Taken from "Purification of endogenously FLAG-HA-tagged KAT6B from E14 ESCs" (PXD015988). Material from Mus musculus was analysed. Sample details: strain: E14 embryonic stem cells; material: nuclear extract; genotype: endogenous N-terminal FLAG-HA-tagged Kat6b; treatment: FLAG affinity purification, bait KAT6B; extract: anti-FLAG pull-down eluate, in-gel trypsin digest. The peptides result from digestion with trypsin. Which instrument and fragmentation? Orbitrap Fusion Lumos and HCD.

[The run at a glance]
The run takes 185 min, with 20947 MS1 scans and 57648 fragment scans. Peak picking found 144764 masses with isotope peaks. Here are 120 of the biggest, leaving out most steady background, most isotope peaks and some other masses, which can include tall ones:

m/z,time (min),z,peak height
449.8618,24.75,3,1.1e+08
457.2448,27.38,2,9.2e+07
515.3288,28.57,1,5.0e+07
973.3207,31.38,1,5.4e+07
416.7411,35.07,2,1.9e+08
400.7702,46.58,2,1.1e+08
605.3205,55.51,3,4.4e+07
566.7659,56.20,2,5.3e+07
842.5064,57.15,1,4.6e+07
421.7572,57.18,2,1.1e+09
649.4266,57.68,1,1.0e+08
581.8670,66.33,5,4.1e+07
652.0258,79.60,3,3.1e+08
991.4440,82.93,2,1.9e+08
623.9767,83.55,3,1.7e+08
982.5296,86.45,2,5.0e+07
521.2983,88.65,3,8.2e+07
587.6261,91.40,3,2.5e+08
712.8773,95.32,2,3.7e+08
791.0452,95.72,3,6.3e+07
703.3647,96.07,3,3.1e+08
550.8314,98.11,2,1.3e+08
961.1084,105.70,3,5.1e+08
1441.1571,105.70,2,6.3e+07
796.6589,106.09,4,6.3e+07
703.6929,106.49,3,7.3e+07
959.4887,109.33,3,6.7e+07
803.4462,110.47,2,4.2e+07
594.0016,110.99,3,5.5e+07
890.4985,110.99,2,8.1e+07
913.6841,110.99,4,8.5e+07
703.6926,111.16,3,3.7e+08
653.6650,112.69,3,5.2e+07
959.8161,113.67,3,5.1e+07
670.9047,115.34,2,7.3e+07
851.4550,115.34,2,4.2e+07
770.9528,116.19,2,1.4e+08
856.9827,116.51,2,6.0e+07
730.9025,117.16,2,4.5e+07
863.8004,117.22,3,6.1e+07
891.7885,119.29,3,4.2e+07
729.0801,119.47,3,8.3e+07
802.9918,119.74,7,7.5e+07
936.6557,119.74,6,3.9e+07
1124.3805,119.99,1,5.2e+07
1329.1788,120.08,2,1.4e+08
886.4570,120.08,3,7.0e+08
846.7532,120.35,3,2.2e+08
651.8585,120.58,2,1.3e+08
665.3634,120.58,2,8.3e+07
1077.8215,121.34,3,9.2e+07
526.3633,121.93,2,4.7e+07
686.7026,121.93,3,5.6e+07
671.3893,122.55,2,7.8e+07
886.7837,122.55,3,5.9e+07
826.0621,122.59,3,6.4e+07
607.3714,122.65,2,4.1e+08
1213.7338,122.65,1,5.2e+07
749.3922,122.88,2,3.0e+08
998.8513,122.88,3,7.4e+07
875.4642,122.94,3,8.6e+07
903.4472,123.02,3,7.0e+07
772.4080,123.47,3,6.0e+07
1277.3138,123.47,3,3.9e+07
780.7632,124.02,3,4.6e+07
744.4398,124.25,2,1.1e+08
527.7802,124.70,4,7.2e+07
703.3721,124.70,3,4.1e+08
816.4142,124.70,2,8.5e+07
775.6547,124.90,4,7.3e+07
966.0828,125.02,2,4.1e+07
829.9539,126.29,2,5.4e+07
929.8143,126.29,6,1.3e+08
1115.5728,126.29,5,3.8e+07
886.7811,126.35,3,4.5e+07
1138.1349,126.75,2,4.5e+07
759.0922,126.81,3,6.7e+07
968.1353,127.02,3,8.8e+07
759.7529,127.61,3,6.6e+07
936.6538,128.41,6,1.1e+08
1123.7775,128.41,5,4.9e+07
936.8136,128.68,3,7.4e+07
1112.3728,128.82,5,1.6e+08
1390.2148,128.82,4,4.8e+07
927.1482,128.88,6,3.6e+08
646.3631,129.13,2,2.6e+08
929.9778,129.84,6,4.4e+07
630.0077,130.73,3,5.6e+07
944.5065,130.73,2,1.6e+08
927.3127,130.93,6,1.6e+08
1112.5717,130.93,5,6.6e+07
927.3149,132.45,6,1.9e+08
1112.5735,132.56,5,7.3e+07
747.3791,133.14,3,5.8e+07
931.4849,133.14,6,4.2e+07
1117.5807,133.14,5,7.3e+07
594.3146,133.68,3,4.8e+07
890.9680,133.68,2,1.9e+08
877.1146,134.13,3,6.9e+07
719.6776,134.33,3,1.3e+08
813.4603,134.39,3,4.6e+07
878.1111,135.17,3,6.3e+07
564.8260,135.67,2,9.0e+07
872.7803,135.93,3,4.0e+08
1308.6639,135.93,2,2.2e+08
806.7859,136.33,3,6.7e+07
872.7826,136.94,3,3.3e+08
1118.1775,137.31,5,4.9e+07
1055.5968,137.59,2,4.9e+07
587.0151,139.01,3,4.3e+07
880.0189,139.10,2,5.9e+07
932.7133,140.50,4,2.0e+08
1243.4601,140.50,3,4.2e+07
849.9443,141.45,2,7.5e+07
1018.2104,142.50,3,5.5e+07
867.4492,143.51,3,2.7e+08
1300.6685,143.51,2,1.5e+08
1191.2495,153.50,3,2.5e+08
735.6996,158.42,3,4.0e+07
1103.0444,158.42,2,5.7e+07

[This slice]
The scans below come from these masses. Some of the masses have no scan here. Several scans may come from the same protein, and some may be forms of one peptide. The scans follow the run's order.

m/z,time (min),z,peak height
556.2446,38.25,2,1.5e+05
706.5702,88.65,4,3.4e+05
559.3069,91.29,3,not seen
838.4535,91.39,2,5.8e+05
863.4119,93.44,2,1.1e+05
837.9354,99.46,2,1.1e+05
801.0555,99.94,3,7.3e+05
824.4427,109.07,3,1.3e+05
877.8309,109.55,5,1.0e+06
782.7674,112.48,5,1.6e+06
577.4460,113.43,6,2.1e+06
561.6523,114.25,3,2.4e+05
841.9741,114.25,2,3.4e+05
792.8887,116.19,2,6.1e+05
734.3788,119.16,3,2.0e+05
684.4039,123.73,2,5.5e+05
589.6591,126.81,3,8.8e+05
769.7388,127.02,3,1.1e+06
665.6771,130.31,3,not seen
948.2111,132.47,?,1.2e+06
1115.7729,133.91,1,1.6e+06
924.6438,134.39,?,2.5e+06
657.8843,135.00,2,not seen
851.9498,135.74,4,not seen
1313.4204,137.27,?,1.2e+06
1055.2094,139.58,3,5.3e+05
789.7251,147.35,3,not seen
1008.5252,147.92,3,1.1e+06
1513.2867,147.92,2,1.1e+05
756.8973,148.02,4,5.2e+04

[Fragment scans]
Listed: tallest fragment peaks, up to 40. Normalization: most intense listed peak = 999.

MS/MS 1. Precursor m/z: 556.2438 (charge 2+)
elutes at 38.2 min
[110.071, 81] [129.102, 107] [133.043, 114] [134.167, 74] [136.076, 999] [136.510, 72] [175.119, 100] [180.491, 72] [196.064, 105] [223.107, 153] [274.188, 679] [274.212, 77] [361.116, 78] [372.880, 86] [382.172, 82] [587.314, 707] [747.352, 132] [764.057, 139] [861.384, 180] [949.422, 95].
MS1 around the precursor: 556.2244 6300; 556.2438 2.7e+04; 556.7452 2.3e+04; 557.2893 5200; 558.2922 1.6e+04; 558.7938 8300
Assignment: YSNC(cam)PTDVR, probability 99%
From: Origin recognition complex subunit 4 (Orc4, O88708)
Identified fragments:
| m/z | ion |
|---|---|
| 136.076 | imm. Y |
| 587.314 | y5 |
| 274.188 | y2 |
| 861.384 | y7 |
| 223.107 | a2 |
| 747.352 | y6 |
| 133.043 | imm. C(cam) |
| 175.119 | y1 |

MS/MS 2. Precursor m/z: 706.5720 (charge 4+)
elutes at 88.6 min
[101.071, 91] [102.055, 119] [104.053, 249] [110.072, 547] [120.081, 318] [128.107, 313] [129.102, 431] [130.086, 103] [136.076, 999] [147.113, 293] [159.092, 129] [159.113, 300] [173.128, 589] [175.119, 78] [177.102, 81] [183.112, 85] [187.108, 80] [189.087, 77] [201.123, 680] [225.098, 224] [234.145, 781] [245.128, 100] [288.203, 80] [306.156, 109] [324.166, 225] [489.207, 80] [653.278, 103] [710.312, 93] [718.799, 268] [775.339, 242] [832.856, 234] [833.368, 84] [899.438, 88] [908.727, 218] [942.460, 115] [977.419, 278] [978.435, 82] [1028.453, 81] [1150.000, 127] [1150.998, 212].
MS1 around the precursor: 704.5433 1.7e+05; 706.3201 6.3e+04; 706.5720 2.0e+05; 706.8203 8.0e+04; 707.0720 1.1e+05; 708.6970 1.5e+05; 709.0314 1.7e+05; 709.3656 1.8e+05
Assignment: VTVSHPFMTSADLMEAQHMC(cam)SLDSK isolated at M+1, probability 90%
From: Origin recognition complex subunit 4 (Orc4, O88708)
Identified fragments:
| m/z | ion |
|---|---|
| 234.145 | y2 |
| 201.123 | b2 |
| 173.128 | a2 |
| 110.072 | imm. H |
| 129.102 | y1-H2O |
| 120.081 | imm. F |
| 159.113 | internal VS-CO |
| 147.113 | y1 |
| 977.419 | y8 |
| 718.799 | y12^2+ |
| 104.053 | imm. M |
| 775.339 | y13^2+ |
| 832.856 | y14^2+ |
| 324.166 | internal VSH |
| 225.098 | internal SH |
| 1150.000 | y20^2+ |
| 102.055 | imm. E |
| 306.156 | internal VSH-H2O |
| 130.086 | y1-NH3 |
| 653.278 | y11^2+ |
| 245.128 | internal PF |
| 101.071 | imm. Q |
| 899.438 | b8 |
| 183.112 | b2-H2O |
| 489.207 | y8^2+ |
| 187.108 | internal VS |
| 189.087 | internal TS |

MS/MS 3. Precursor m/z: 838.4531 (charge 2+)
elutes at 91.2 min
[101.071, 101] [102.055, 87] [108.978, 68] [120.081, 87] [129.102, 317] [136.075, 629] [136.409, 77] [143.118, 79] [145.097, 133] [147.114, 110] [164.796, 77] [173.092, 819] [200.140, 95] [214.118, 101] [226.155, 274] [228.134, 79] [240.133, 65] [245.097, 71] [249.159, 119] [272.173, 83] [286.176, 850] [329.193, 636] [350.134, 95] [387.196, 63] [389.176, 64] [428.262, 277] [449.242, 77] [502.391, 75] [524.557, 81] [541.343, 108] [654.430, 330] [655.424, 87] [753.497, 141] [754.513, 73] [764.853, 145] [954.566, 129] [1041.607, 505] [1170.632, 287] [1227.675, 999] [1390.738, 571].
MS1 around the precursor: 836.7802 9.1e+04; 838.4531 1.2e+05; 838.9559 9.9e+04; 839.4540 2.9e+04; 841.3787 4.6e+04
Assignment: TAIYGESNSVLIVGPR, probability 99%
From: Origin recognition complex subunit 4 (Orc4, O88708)
Identified fragments:
| m/z | ion |
|---|---|
| 1227.675 | y12 |
| 286.176 | b3 |
| 173.092 | b2 |
| 329.193 | y3 |
| 136.075 | imm. Y |
| 1390.738 | y13 |
| 1041.607 | y10 |
| 654.430 | y6 |
| 1170.632 | y11 |
| 428.262 | y4 |
| 753.497 | y7 |
| 145.097 | a2 |
| 954.566 | y9 |
| 541.343 | y5 |
| 350.134 | internal YGE |
| 102.055 | imm. E |
| 272.173 | y2 |
| 449.242 | b4 |

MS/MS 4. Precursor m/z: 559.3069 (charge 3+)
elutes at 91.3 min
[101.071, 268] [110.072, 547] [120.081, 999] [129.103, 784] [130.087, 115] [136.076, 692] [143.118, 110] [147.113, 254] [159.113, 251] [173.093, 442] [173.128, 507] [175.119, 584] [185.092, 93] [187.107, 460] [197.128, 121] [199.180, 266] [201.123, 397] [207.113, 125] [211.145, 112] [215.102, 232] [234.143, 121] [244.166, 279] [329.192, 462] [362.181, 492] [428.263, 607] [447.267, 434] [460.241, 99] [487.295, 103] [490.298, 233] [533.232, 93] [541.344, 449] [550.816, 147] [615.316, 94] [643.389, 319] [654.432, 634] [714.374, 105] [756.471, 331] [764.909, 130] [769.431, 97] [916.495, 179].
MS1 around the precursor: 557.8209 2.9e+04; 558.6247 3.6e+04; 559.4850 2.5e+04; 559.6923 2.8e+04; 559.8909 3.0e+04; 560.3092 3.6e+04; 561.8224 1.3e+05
Same neutral mass as scan 3, in a different charge state and at about the same time. Shared peaks include scan 3's b2, y3, y4, y5 and y6.
Assignment: TAIYGESNSVLIVGPR, probability 90%
From: Origin recognition complex subunit 4 (Orc4, O88708)
Identified fragments:
| m/z | ion |
|---|---|
| 136.076 | imm. Y |
| 654.432 | y6 |
| 428.263 | y4 |
| 175.119 | y1 |
| 329.192 | y3 |
| 541.344 | y5 |
| 173.093 | b2 |

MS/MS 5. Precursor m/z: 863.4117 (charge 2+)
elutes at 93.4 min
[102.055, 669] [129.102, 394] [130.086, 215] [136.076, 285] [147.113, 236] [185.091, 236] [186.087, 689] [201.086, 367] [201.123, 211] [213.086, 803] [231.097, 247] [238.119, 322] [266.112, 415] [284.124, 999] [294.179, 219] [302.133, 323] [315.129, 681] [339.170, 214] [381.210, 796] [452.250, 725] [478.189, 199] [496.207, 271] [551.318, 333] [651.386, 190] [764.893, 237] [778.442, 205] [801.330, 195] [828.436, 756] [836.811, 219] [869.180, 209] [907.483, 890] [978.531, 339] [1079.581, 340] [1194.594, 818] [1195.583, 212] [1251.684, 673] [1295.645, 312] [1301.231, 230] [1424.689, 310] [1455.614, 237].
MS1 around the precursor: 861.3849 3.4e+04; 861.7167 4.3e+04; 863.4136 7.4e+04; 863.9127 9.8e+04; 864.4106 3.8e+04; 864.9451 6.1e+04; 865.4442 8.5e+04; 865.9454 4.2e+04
Assignment: ETAETDTAEQVVASFK, probability 99%
From: Alpha-actinin-3 (Actn3, O88990)
Identified fragments:
| m/z | ion |
|---|---|
| 284.124 | b3-H2O |
| 907.483 | y8 |
| 1194.594 | y11 |
| 213.086 | b2-H2O |
| 381.210 | y3 |
| 452.250 | y4 |
| 102.055 | a1 |
| 129.102 | y1-H2O |
| 201.086 | internal AE |
| 1079.581 | y10 |
| 978.531 | y9 |
| 551.318 | y5 |
| 302.133 | b3 |
| 1295.645 | y12 |
| 1424.689 | y13 |
| 231.097 | b2 |
| 147.113 | y1 |
| 294.179 | y2 |
| 130.086 | y1-NH3 |
| 778.442 | y7 |
| 801.330 | b8-H2O |

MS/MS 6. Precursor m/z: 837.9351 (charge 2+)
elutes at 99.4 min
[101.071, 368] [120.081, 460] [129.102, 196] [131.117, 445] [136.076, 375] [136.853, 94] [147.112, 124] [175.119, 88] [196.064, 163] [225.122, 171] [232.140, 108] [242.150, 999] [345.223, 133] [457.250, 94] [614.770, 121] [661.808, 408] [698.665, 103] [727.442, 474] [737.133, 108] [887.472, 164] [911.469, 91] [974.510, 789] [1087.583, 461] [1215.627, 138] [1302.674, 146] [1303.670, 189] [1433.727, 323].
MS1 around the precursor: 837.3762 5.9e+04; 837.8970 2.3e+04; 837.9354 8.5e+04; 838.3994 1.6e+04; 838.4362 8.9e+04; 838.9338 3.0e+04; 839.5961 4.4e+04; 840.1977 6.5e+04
Assignment: LQMSQLSC(cam)PITALGR, probability 99%
From: DEAH (Asp-Glu-Ala-His) box polypeptide 37 (Dhx37, Q6NZL1)
Identified fragments:
| m/z | ion |
|---|---|
| 242.150 | b2 |
| 974.510 | y9 |
| 727.442 | y7 |
| 1087.583 | y10 |
| 101.071 | imm. Q |
| 1433.727 | y13 |
| 1303.670 | y12 iso1 |
| 225.122 | b2-NH3 |
| 887.472 | y8 |
| 1302.674 | y12 |
| 345.223 | y3 |
| 232.140 | y2 |
| 175.119 | y1 |

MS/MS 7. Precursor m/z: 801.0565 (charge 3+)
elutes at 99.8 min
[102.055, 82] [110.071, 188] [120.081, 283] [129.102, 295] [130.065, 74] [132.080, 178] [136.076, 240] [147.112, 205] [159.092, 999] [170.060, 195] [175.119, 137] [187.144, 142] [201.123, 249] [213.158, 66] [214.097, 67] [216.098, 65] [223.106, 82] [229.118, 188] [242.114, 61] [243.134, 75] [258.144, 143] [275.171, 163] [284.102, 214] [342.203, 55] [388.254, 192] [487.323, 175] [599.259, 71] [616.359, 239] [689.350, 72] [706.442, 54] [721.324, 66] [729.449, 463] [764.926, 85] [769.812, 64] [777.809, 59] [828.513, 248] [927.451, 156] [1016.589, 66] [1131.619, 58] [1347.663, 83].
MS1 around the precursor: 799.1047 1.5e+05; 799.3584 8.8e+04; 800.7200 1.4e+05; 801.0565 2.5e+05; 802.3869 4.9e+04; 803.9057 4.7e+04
Assignment: WNENVHC(cam)LSEDSTVLEVLQK isolated at M+1, probability 90%
From: Origin recognition complex subunit 4 (Orc4, O88708)
Identified fragments:
| m/z | ion |
|---|---|
| 159.092 | imm. W |
| 729.449 | y6 |
| 129.102 | y1-H2O |
| 201.123 | internal LS |
| 828.513 | y7 |
| 616.359 | y5 |
| 284.102 | b2-NH3 |
| 147.112 | y1 |
| 388.254 | y3 |
| 229.118 | internal EV |
| 110.071 | imm. H |
| 487.323 | y4 |
| 275.171 | y2 |
| 258.144 | y2-NH3 |
| 102.055 | imm. E |
| 243.134 | internal LE |
| 213.158 | internal VL |
| 1016.589 | y9 |
| 777.809 | b13-H2O^2+ |
| 1131.619 | y10 |
| 342.203 | internal VLE |

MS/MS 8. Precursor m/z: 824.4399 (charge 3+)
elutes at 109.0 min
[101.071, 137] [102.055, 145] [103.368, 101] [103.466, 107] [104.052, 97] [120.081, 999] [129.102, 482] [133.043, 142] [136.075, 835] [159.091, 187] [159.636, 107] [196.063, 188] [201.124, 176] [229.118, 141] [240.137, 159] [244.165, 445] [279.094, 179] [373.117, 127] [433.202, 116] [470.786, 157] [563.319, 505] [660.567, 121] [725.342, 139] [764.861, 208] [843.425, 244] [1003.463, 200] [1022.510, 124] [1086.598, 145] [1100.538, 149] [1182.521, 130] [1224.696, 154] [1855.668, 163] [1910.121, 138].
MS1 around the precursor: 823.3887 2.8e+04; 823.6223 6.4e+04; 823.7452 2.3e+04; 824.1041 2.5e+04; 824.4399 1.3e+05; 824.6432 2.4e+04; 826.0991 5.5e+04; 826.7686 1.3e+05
Assignment: LRGQLTTAVNAVC(cam)PEAGLFLDPK isolated at M+1, probability 60% or anything else, probability 40%
From: DEAH (Asp-Glu-Ala-His) box polypeptide 37 (Dhx37, Q6NZL1), if the peptide is right
Identified fragments:
| m/z | ion |
|---|---|
| 120.081 | imm. F |
| 563.319 | b11^2+ |
| 129.102 | y1-H2O |
| 244.165 | y2 |
| 470.786 | b9^2+ |
| 1224.696 | b12 |
| 1086.598 | y10 |
| 102.055 | imm. E |
| 133.043 | imm. C(cam) |
| 101.071 | imm. Q |

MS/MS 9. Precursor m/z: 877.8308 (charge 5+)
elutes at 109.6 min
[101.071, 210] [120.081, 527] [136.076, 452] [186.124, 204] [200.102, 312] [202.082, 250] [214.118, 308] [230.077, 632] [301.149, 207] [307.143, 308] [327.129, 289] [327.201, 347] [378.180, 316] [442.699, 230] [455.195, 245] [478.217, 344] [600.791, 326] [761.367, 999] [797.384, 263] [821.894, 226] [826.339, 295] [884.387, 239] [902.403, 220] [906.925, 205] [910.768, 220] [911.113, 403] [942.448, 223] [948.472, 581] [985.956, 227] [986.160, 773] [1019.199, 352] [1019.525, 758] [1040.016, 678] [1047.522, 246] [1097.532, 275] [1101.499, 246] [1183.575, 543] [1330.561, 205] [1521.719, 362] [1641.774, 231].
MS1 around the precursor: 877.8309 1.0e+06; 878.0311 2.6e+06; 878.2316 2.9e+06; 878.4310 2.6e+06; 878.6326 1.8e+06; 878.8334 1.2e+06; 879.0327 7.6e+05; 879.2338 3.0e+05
Assignment: NDPPMEAAGFTAQVIILNHPGQISAGYAPVLDC(cam)HTAHIAC(cam)K, probability 90%
Identified fragments:
| m/z | ion |
|---|---|
| 761.367 | y13^2+ |
| 986.160 | y27^3+ |
| 1019.525 | y28^3+ iso1 |
| 230.077 | b2 |
| 948.472 | y26^3+ |
| 1183.575 | y22^2+ |
| 120.081 | imm. F |
| 136.076 | imm. Y |
| 1521.719 | y13 |
| 1019.199 | y28^3+ |
| 378.180 | y3 |
| 200.102 | internal AQ |
| 307.143 | y2 |
| 826.339 | b8 |
| 327.129 | b3 |
| 1097.532 | y20-H2O^2+ |
| 202.082 | a2 |
| 455.195 | internal PPME |
| 985.956 | y18^2+ |
| 942.448 | y17^2+ |
| 910.768 | y25^3+ |
| 101.071 | imm. Q |
| 301.149 | internal TAQ |
| 1330.561 | b13 |
| 906.925 | y16^2+ |

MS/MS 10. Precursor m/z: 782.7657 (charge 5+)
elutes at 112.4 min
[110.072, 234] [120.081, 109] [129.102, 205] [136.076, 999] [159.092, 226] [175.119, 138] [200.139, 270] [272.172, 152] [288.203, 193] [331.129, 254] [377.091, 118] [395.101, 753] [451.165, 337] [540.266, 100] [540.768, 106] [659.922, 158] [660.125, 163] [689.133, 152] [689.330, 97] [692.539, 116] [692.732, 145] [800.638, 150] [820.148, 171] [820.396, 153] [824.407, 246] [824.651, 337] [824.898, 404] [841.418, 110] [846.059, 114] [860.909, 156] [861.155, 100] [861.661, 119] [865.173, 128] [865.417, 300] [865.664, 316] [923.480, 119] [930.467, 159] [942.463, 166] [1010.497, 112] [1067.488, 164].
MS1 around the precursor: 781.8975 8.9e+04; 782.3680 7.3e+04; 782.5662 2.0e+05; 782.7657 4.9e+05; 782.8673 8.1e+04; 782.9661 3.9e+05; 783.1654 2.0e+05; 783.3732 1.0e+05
Assignment: not identified

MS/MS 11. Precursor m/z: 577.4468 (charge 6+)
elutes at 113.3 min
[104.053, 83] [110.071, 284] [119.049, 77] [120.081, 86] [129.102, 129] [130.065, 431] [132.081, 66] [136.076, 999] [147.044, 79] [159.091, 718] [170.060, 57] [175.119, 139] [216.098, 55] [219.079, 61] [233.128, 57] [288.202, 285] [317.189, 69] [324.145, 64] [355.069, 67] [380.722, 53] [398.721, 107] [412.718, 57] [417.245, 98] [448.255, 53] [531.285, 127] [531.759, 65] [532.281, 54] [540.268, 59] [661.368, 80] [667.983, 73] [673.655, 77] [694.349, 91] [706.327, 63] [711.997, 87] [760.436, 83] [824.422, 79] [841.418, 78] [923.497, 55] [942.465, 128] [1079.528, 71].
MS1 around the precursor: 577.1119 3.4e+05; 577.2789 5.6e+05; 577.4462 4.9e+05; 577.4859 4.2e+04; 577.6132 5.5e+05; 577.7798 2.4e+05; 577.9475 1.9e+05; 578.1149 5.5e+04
Assignment: YPIEHGIVTNWDDM(ox)EKIWHHTFYNELR, probability 90%
From: Actin, cytoplasmic 2 (Actg1, P63260) (or a close relative)
Identified fragments:
| m/z | ion |
|---|---|
| 136.076 | imm. Y |
| 159.091 | imm. W |
| 288.202 | y2 |
| 110.071 | imm. H |
| 175.119 | y1 |
| 942.465 | y7 |
| 531.285 | y4 |
| 417.245 | y3 |
| 694.349 | y5 |
| 120.081 | imm. F |
| 104.053 | imm. M |
| 841.418 | y6 |
| 1079.528 | y8 |
| 324.145 | internal WH |
| 540.268 | y8^2+ |
| 233.128 | a2 |
| 216.098 | internal TN |

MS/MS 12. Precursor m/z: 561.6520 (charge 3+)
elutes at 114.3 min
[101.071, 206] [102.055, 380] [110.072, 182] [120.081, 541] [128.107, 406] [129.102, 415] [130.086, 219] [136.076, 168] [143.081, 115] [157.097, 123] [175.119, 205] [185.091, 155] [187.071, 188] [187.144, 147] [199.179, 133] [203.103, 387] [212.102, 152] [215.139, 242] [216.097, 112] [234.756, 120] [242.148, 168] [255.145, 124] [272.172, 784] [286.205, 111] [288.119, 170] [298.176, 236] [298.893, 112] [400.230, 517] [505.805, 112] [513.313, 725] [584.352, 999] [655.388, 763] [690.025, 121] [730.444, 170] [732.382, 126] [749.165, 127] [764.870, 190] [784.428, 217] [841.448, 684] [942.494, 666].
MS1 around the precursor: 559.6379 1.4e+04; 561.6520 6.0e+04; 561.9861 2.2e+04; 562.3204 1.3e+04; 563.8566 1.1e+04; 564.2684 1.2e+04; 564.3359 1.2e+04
Assignment: TTLIQALTGEAALQPR, probability 99%
From: Putative GTP-binding protein 6 (Gtpbp6, Q3U6U5)
Identified fragments:
| m/z | ion |
|---|---|
| 584.352 | y5 |
| 272.172 | y2 |
| 655.388 | y6 |
| 513.313 | y4 |
| 841.448 | y8 |
| 942.494 | y9 |
| 400.230 | y3 |
| 203.103 | b2 |
| 102.055 | imm. E |
| 215.139 | internal TL |
| 298.176 | b3-H2O |
| 784.428 | y7 |
| 101.071 | imm. Q |
| 175.119 | y1 |
| 187.071 | internal GE |
| 288.119 | internal TGE |
| 242.148 | internal IQ |
| 185.091 | b2-H2O |
| 187.144 | internal TL-CO |
| 255.145 | y2-NH3 |
| 143.081 | internal AA |

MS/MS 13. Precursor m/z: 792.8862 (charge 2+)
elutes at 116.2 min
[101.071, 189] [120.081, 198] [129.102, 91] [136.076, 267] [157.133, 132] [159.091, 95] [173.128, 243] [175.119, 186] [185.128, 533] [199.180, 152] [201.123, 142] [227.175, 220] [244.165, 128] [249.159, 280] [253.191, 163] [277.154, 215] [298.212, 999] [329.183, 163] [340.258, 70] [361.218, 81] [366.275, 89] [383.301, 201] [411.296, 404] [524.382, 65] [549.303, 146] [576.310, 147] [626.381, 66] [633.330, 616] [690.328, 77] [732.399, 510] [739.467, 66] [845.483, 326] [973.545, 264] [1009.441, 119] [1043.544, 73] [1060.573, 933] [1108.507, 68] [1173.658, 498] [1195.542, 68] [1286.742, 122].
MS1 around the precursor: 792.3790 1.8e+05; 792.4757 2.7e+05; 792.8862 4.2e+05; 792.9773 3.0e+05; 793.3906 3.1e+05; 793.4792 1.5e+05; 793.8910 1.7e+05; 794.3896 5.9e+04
Assignment: YLLAEYC(cam)EWLPK, probability 90%
From: DEAH (Asp-Glu-Ala-His) box polypeptide 37 (Dhx37, Q6NZL1)
Identified fragments:
| m/z | ion |
|---|---|
| 249.159 | a2 |
| 136.076 | imm. Y |
| 277.154 | b2 |
| 244.165 | y2 |
| 159.091 | imm. W |
| 129.102 | y1-H2O |
| 1195.542 | y9 |
Apparently also in the isolation window: LALLLSQLVGSQSVR (2+), giving y1 175.119, b2 185.128, b3 298.212, y3 361.218, b4 411.296, b5 524.382, y5 576.310, y6 633.330, y7 732.399, b7 739.467, y8 845.483, y9 973.545, y10 1060.573, y11 1173.658, y12 1286.742

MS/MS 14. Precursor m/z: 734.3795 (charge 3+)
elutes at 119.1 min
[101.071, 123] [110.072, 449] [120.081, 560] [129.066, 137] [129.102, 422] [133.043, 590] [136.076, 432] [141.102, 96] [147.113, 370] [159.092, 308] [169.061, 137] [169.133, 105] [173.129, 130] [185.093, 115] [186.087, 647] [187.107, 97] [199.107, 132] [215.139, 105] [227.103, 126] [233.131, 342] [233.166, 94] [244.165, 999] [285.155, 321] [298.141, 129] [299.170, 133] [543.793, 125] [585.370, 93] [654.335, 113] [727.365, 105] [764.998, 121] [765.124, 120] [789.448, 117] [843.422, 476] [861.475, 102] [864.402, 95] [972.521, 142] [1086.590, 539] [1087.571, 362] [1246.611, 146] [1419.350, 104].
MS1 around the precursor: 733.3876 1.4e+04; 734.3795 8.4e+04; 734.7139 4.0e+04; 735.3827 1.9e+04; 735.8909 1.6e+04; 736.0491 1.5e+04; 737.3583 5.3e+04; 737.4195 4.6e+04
Assignment: GQLTTAVNAVC(cam)PEAGLFLDPK, probability 90%
From: DEAH (Asp-Glu-Ala-His) box polypeptide 37 (Dhx37, Q6NZL1)
Identified fragments:
| m/z | ion |
|---|---|
| 244.165 | y2 |
| 186.087 | b2 |
| 133.043 | imm. C(cam) |
| 120.081 | imm. F |
| 1086.590 | y10 |
| 129.102 | y1-H2O |
| 147.113 | y1 |
| 285.155 | internal AVN |
| 1246.611 | y11 |
| 129.066 | internal AG |
| 169.061 | b2-NH3 |
| 299.170 | b3 |
| 199.107 | internal PE-CO |
| 298.141 | internal PEA |
| 227.103 | internal PE |
| 543.793 | y10^2+ |
| 101.071 | imm. Q |
| 789.448 | y7 |
| 215.139 | internal LT |

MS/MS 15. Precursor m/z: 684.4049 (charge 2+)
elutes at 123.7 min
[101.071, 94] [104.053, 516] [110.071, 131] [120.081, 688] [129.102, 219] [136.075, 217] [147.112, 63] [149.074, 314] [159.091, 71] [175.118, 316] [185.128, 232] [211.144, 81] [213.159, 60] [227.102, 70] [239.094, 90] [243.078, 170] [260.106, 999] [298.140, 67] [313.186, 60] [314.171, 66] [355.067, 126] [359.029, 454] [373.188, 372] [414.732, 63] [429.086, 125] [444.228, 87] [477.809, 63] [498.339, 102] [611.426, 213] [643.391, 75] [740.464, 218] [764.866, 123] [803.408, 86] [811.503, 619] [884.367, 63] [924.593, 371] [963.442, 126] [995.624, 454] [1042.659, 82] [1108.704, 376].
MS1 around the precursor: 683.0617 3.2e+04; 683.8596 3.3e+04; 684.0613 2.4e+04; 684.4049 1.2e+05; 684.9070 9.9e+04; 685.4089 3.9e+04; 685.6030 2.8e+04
Assignment: MQLALAEIPLLR, probability 99%
From: Putative GTP-binding protein 6 (Gtpbp6, Q3U6U5)
Identified fragments:
| m/z | ion |
|---|---|
| 260.106 | b2 |
| 811.503 | y7 |
| 104.053 | imm. M |
| 995.624 | y9 |
| 1108.704 | y10 |
| 373.188 | b3 |
| 924.593 | y8 |
| 175.118 | y1 |
| 185.128 | internal LA |
| 740.464 | y6 |
| 611.426 | y5 |
| 243.078 | b2-NH3 |
| 498.339 | y4 |
| 101.071 | imm. Q |
| 444.228 | b4 |
| 211.144 | internal IP |
| 314.171 | internal LAE |
| 313.186 | internal QLA |

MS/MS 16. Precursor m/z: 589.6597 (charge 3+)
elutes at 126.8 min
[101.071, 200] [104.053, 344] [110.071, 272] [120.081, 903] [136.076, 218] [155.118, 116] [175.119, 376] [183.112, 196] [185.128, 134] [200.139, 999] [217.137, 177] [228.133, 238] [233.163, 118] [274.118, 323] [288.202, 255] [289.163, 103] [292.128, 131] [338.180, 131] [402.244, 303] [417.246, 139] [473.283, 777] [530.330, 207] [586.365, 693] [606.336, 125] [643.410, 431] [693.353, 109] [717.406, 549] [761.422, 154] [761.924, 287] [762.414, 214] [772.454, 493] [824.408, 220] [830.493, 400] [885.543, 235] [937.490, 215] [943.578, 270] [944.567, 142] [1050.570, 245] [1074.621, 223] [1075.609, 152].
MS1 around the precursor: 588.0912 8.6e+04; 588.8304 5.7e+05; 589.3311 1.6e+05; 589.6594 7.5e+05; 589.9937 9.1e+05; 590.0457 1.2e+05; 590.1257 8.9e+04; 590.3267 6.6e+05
Assignment: NLQSLHMLLMLALNR, probability 90%
From: Origin recognition complex subunit 4 (Orc4, O88708)
Identified fragments:
| m/z | ion |
|---|---|
| 200.139 | a2 |
| 473.283 | y4 |
| 586.365 | y5 |
| 717.406 | y6 |
| 830.493 | y7 |
| 175.119 | y1 |
| 104.053 | imm. M |
| 402.244 | y3 |
| 761.924 | y13-NH3^2+ |
| 110.071 | imm. H |
| 943.578 | y8 |
| 1050.570 | b9 |
| 228.133 | b2 |
| 1074.621 | y9 |
| 824.408 | b7 |
| 937.490 | b8 |
| 101.071 | imm. Q |
| 761.422 | y13-H2O^2+ |
| 185.128 | internal LA |
| 338.180 | b3-H2O |
| 606.336 | y10^2+ |
| 289.163 | y2 |

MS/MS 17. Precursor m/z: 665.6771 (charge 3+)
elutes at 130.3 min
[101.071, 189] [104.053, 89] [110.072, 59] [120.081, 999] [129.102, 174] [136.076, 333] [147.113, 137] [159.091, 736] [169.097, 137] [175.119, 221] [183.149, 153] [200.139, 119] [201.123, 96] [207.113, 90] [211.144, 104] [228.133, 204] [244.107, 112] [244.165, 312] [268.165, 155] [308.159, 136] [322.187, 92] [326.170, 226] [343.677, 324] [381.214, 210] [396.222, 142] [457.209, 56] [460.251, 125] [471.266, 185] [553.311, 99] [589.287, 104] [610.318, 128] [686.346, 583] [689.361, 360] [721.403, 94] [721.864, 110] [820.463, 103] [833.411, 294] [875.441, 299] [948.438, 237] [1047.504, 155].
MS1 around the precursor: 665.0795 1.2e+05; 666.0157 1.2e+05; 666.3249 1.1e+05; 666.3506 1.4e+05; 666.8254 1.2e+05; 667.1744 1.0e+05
Assignment: VGWPLPAVQVDFPEGIDR, probability 90%
From: DEAH (Asp-Glu-Ala-His) box polypeptide 37 (Dhx37, Q6NZL1)
Identified fragments:
| m/z | ion |
|---|---|
| 120.081 | imm. F |
| 159.091 | imm. W |
| 686.346 | y6 |
| 343.677 | y6^2+ |
| 833.411 | y7 |
| 948.438 | y8 |
| 175.119 | y1 |
| 228.133 | internal VQ |
| 101.071 | imm. Q |
| 129.102 | a2 |
| 268.165 | internal PAV |
| 1047.504 | y9 |
| 183.149 | internal PL-CO |
| 396.222 | internal PAVQ |
| 169.097 | internal PA |
| 610.318 | internal PAVQVD |
| 460.251 | y4 |
| 200.139 | internal VQ-CO |
| 244.107 | internal GW |
| 721.864 | y13^2+ |
| 211.144 | internal PL |
| 589.287 | y5 |
| 820.463 | b8 |
| 553.311 | b5 |
| 721.403 | b7 |

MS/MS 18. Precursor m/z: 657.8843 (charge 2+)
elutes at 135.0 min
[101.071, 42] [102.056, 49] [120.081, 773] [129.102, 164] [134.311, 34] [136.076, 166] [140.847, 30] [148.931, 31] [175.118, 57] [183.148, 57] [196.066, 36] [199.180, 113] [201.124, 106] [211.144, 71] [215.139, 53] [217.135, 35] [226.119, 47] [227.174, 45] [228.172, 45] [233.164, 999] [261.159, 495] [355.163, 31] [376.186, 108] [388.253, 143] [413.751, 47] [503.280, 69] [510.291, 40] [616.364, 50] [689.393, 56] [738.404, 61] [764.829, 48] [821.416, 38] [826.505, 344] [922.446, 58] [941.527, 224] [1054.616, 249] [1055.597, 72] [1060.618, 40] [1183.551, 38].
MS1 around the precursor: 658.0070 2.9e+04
Assignment: IFLDPLLDALGK, probability 99%
From: tRNA (guanosine(18)-2'-O)-methyltransferase TARBP1 (Tarbp1, E9Q368)
Identified fragments:
| m/z | ion |
|---|---|
| 233.164 | a2 |
| 120.081 | imm. F |
| 261.159 | b2 |
| 826.505 | y8 |
| 1054.616 | y10 |
| 941.527 | y9 |
| 129.102 | y1-H2O |
| 388.253 | y4 |
| 199.180 | internal LL-CO |
| 376.186 | internal FLD |
| 211.144 | internal PL |
| 503.280 | y5 |
| 183.148 | internal PL-CO |
| 616.364 | y6 |
| 413.751 | y8^2+ |
| 227.174 | internal LL |
| 510.291 | internal PLLDA |

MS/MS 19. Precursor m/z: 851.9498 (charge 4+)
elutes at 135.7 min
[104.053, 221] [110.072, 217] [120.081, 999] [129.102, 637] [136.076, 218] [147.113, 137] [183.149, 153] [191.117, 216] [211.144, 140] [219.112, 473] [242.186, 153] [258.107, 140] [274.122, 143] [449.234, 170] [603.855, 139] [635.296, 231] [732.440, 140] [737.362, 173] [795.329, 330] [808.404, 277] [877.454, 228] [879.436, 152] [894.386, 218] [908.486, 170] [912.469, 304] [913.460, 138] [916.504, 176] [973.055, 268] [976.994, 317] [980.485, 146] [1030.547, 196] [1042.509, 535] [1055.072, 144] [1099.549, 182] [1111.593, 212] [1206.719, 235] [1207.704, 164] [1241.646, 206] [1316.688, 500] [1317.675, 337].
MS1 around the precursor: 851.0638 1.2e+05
Assignment: LKLPILAEEQAIMEAVAEHPIVIVC(cam)GETGSGK isolated at M+2, probability 75% or LKLPILAEEQ(deam)AIMEAVAEHPIVIVC(cam)GETGSGK isolated at M+1, probability 15%
Deamidation and a 13C precursor both add about 1 Da.
From: DEAH (Asp-Glu-Ala-His) box polypeptide 37 (Dhx37, Q6NZL1)
Identified fragments, taking the likeliest candidate:
| m/z | ion |
|---|---|
| 129.102 | y1-H2O |
| 1042.509 | y20^2+ |
| 1316.688 | y13 |
| 795.329 | y8 |
| 976.994 | y19^2+ |
| 912.469 | y18^2+ |
| 635.296 | y7 |
| 104.053 | imm. M |
| 110.072 | imm. H |
| 449.234 | y5 |
| 242.186 | b2 |
| 603.855 | b11^2+ |
| 147.113 | y1 |

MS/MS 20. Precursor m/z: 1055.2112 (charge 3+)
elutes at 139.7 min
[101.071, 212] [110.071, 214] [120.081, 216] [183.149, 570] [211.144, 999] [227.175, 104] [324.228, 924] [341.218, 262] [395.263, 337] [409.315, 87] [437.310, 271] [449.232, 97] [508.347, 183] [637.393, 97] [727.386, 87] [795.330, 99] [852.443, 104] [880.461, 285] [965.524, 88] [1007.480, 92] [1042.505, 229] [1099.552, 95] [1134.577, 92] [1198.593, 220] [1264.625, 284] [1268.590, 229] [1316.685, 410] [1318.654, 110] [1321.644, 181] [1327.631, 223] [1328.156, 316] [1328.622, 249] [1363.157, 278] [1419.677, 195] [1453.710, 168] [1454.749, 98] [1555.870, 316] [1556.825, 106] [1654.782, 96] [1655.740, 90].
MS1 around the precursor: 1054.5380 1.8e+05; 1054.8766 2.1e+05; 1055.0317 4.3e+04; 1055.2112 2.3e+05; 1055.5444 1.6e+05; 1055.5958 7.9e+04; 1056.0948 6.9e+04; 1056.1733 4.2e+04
Assignment: LPILAEEQAIMEAVAEHPIVIVC(cam)GETGSGK isolated at M+2, probability 90%
From: DEAH (Asp-Glu-Ala-His) box polypeptide 37 (Dhx37, Q6NZL1)
Identified fragments:
| m/z | ion |
|---|---|
| 211.144 | b2 |
| 324.228 | b3 |
| 183.149 | a2 |
| 1316.685 | y13 |
| 395.263 | internal PILA |
| 1363.157 | y26^2+ |
| 437.310 | b4 |
| 1042.505 | y20^2+ |
| 1327.631 | y25^2+ |
| 1198.593 | y23^2+ |
| 110.071 | imm. H |
| 101.071 | imm. Q |
| 1419.677 | y27^2+ |
| 508.347 | b5 |
| 1318.654 | y25-H2O^2+ |
| 227.175 | internal IL |
| 795.330 | y8 |
| 449.232 | y5 |
| 637.393 | b6 |
| 1007.480 | y10 |
| 1134.577 | y22^2+ |
| 965.524 | b9 |
| 409.315 | a4 |
| 727.386 | y14^2+ |

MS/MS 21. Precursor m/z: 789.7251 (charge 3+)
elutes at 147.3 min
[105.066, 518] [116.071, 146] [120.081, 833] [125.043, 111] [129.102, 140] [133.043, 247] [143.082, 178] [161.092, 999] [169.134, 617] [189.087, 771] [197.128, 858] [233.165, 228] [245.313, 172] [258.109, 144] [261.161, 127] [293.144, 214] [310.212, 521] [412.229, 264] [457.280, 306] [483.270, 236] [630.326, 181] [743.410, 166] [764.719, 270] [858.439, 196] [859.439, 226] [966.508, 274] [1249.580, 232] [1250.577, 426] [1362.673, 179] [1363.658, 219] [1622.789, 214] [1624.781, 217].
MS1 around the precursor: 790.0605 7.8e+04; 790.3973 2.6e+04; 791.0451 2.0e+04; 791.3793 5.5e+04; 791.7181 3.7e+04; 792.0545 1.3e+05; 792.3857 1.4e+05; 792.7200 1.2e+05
Assignment: TSSC(cam)PVIFILDEFDIFAHQK, probability 99%
From: Origin recognition complex subunit 4 (Orc4, O88708)
Identified fragments:
| m/z | ion |
|---|---|
| 161.092 | a2 |
| 197.128 | internal PV |
| 120.081 | imm. F |
| 189.087 | b2 |
| 169.134 | internal PV-CO |
| 310.212 | internal PVI |
| 457.280 | internal PVIF |
| 966.508 | y16^2+ |
| 412.229 | y3 |
| 133.043 | imm. C(cam) |
| 483.270 | y4 |
| 1249.580 | y10 |
| 233.165 | internal IF-CO |
| 859.439 | y14-H2O^2+ |
| 1624.781 | b14 |
| 1622.789 | y13 |
| 858.439 | y7 |
| 630.326 | y5 |
| 1362.673 | b12 |
| 743.410 | y6 |
| 258.109 | b3-H2O |
| 129.102 | y1-H2O |
| 261.161 | internal IF |

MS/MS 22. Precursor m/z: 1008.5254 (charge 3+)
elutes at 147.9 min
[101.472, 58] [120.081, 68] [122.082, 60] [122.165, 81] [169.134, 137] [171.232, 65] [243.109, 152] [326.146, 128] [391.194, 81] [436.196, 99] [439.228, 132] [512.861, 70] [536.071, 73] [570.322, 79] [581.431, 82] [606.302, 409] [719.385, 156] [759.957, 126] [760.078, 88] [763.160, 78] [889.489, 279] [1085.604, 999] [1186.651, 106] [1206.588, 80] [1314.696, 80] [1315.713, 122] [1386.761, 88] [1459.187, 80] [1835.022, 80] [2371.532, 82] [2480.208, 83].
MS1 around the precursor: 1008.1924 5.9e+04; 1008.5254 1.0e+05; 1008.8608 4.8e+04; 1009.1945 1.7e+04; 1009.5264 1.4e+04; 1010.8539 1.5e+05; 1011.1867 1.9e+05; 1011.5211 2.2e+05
Assignment: NQTLLYNLFDISQSAQTPVAVIGLTC(cam)R isolated at M+1, probability 85% or anything else, probability 15%
From: Origin recognition complex subunit 4 (Orc4, O88708)
Identified fragments:
| m/z | ion |
|---|---|
| 1085.604 | y10 |
| 606.302 | y5 |
| 889.489 | y8 |
| 719.385 | y6 |
| 243.109 | b2 |
| 439.228 | b4-H2O |
| 326.146 | b3-H2O |
| 1186.651 | y11 |
| 436.196 | y3 |
| 391.194 | internal LYN |
| 1314.696 | y12 |
| 570.322 | b5 |
| 120.081 | imm. F |

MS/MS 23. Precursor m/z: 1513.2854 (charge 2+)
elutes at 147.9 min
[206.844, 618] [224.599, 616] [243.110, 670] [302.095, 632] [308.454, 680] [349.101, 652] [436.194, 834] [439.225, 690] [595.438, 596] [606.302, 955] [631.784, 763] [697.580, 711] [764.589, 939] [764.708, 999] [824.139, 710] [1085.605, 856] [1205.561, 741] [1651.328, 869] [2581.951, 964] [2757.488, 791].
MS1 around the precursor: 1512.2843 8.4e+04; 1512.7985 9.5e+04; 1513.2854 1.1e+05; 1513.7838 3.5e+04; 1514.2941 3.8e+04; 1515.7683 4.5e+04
Assignment: NQTLLYNLFDISQSAQTPVAVIGLTC(cam)R isolated at M+3, probability 50% or NQTLLYN(deam)LFDISQSAQTPVAVIGLTC(cam)R isolated at M+2, probability 5% or anything else, probability 45%
Deamidation and a 13C precursor both add about 1 Da.
From: Origin recognition complex subunit 4 (Orc4, O88708), if the peptide is right
Identified fragments, taking the likeliest candidate:
| m/z | ion |
|---|---|
| 606.302 | y5 |
| 1085.605 | y10 |
| 436.194 | y3 |
| 1205.561 | b10-NH3 |
| 439.225 | b4-H2O |
| 243.110 | b2 |

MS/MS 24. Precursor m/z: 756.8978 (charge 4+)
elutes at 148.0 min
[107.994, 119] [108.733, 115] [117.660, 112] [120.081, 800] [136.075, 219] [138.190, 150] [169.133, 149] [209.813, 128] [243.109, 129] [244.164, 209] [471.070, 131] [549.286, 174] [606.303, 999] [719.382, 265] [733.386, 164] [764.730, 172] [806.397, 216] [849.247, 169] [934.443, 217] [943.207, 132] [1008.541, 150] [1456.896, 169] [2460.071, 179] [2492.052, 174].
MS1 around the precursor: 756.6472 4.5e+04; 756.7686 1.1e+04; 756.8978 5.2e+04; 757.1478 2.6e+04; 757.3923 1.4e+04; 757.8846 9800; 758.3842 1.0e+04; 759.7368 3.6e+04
Assignment: NQTLLYNLFDISQSAQTPVAVIGLTC(cam)R isolated at M+2, probability 60% or anything else, probability 40%
From: Origin recognition complex subunit 4 (Orc4, O88708), if the peptide is right
Identified fragments:
| m/z | ion |
|---|---|
| 606.303 | y5 |
| 120.081 | imm. F |
| 719.382 | y6 |
| 136.075 | imm. Y |
| 549.286 | y4 |
| 733.386 | b6 |
| 243.109 | b2 |

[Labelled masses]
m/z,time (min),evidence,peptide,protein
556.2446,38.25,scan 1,YSNC(cam)PTDVR,Orc4
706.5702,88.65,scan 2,VTVSHPFMTSADLMEAQHMC(cam)SLDSK isolated at M+1,Orc4
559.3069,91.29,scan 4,TAIYGESNSVLIVGPR,Orc4
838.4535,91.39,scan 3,TAIYGESNSVLIVGPR,Orc4
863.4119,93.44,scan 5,ETAETDTAEQVVASFK,Actn3
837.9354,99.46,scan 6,LQMSQLSC(cam)PITALGR,Dhx37
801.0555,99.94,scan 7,WNENVHC(cam)LSEDSTVLEVLQK isolated at M+1,Orc4
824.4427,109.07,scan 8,LRGQLTTAVNAVC(cam)PEAGLFLDPK isolated at M+1 (uncertain),"Dhx37, if the peptide is right"
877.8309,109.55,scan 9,NDPPMEAAGFTAQVIILNHPGQISAGYAPVLDC(cam)HTAHIAC(cam)K,-
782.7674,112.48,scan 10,unknown,-
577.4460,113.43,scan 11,YPIEHGIVTNWDDM(ox)EKIWHHTFYNELR,Actg1 (or a close relative)
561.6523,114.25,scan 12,TTLIQALTGEAALQPR,Gtpbp6
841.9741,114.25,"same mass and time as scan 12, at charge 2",TTLIQALTGEAALQPR,Gtpbp6
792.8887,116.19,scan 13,YLLAEYC(cam)EWLPK,Dhx37
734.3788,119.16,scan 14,GQLTTAVNAVC(cam)PEAGLFLDPK,Dhx37
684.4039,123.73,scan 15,MQLALAEIPLLR,Gtpbp6
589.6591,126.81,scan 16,NLQSLHMLLMLALNR,Orc4
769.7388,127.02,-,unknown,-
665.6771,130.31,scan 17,VGWPLPAVQVDFPEGIDR,Dhx37
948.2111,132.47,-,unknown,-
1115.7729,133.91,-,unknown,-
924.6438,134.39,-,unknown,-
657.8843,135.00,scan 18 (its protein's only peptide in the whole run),IFLDPLLDALGK,Tarbp1 (rests on one peptide)
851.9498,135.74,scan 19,LKLPILAEEQAIMEAVAEHPIVIVC(cam)GETGSGK isolated at M+2 (uncertain),Dhx37
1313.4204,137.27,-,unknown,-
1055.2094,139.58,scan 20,LPILAEEQAIMEAVAEHPIVIVC(cam)GETGSGK isolated at M+2,Dhx37
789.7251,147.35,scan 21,TSSC(cam)PVIFILDEFDIFAHQK,Orc4
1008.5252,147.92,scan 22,NQTLLYNLFDISQSAQTPVAVIGLTC(cam)R isolated at M+1,Orc4
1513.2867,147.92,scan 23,NQTLLYNLFDISQSAQTPVAVIGLTC(cam)R isolated at M+3 (only a guess),"Orc4, if the peptide is right"
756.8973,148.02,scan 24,NQTLLYNLFDISQSAQTPVAVIGLTC(cam)R isolated at M+2 (uncertain),"Orc4, if the peptide is right"

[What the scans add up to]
- Scans 1, 2, 3, 4, 7, 16, 21 and 22: 7 peptides of Origin recognition complex subunit 4 (Orc4, O88708). These scans cover residues 52-67, 146-192, 246-265, 272-311 and 415-423 of its 433 residues. Scans 23 and 24 may belong here too.
- Scans 6, 13, 14, 17, 19 and 20: 6 peptides of DEAH (Asp-Glu-Ala-His) box polypeptide 37 (Dhx37, Q6NZL1). These scans cover residues 246-277, 752-766, 886-906, 1036-1053 and 1123-1134 of its 1150 residues. Scan 8 may belong here too.
- Scans 12 and 15: 2 peptides of Putative GTP-binding protein 6 (Gtpbp6, Q3U6U5). These scans cover residues 208-219 and 298-313 of its 514 residues.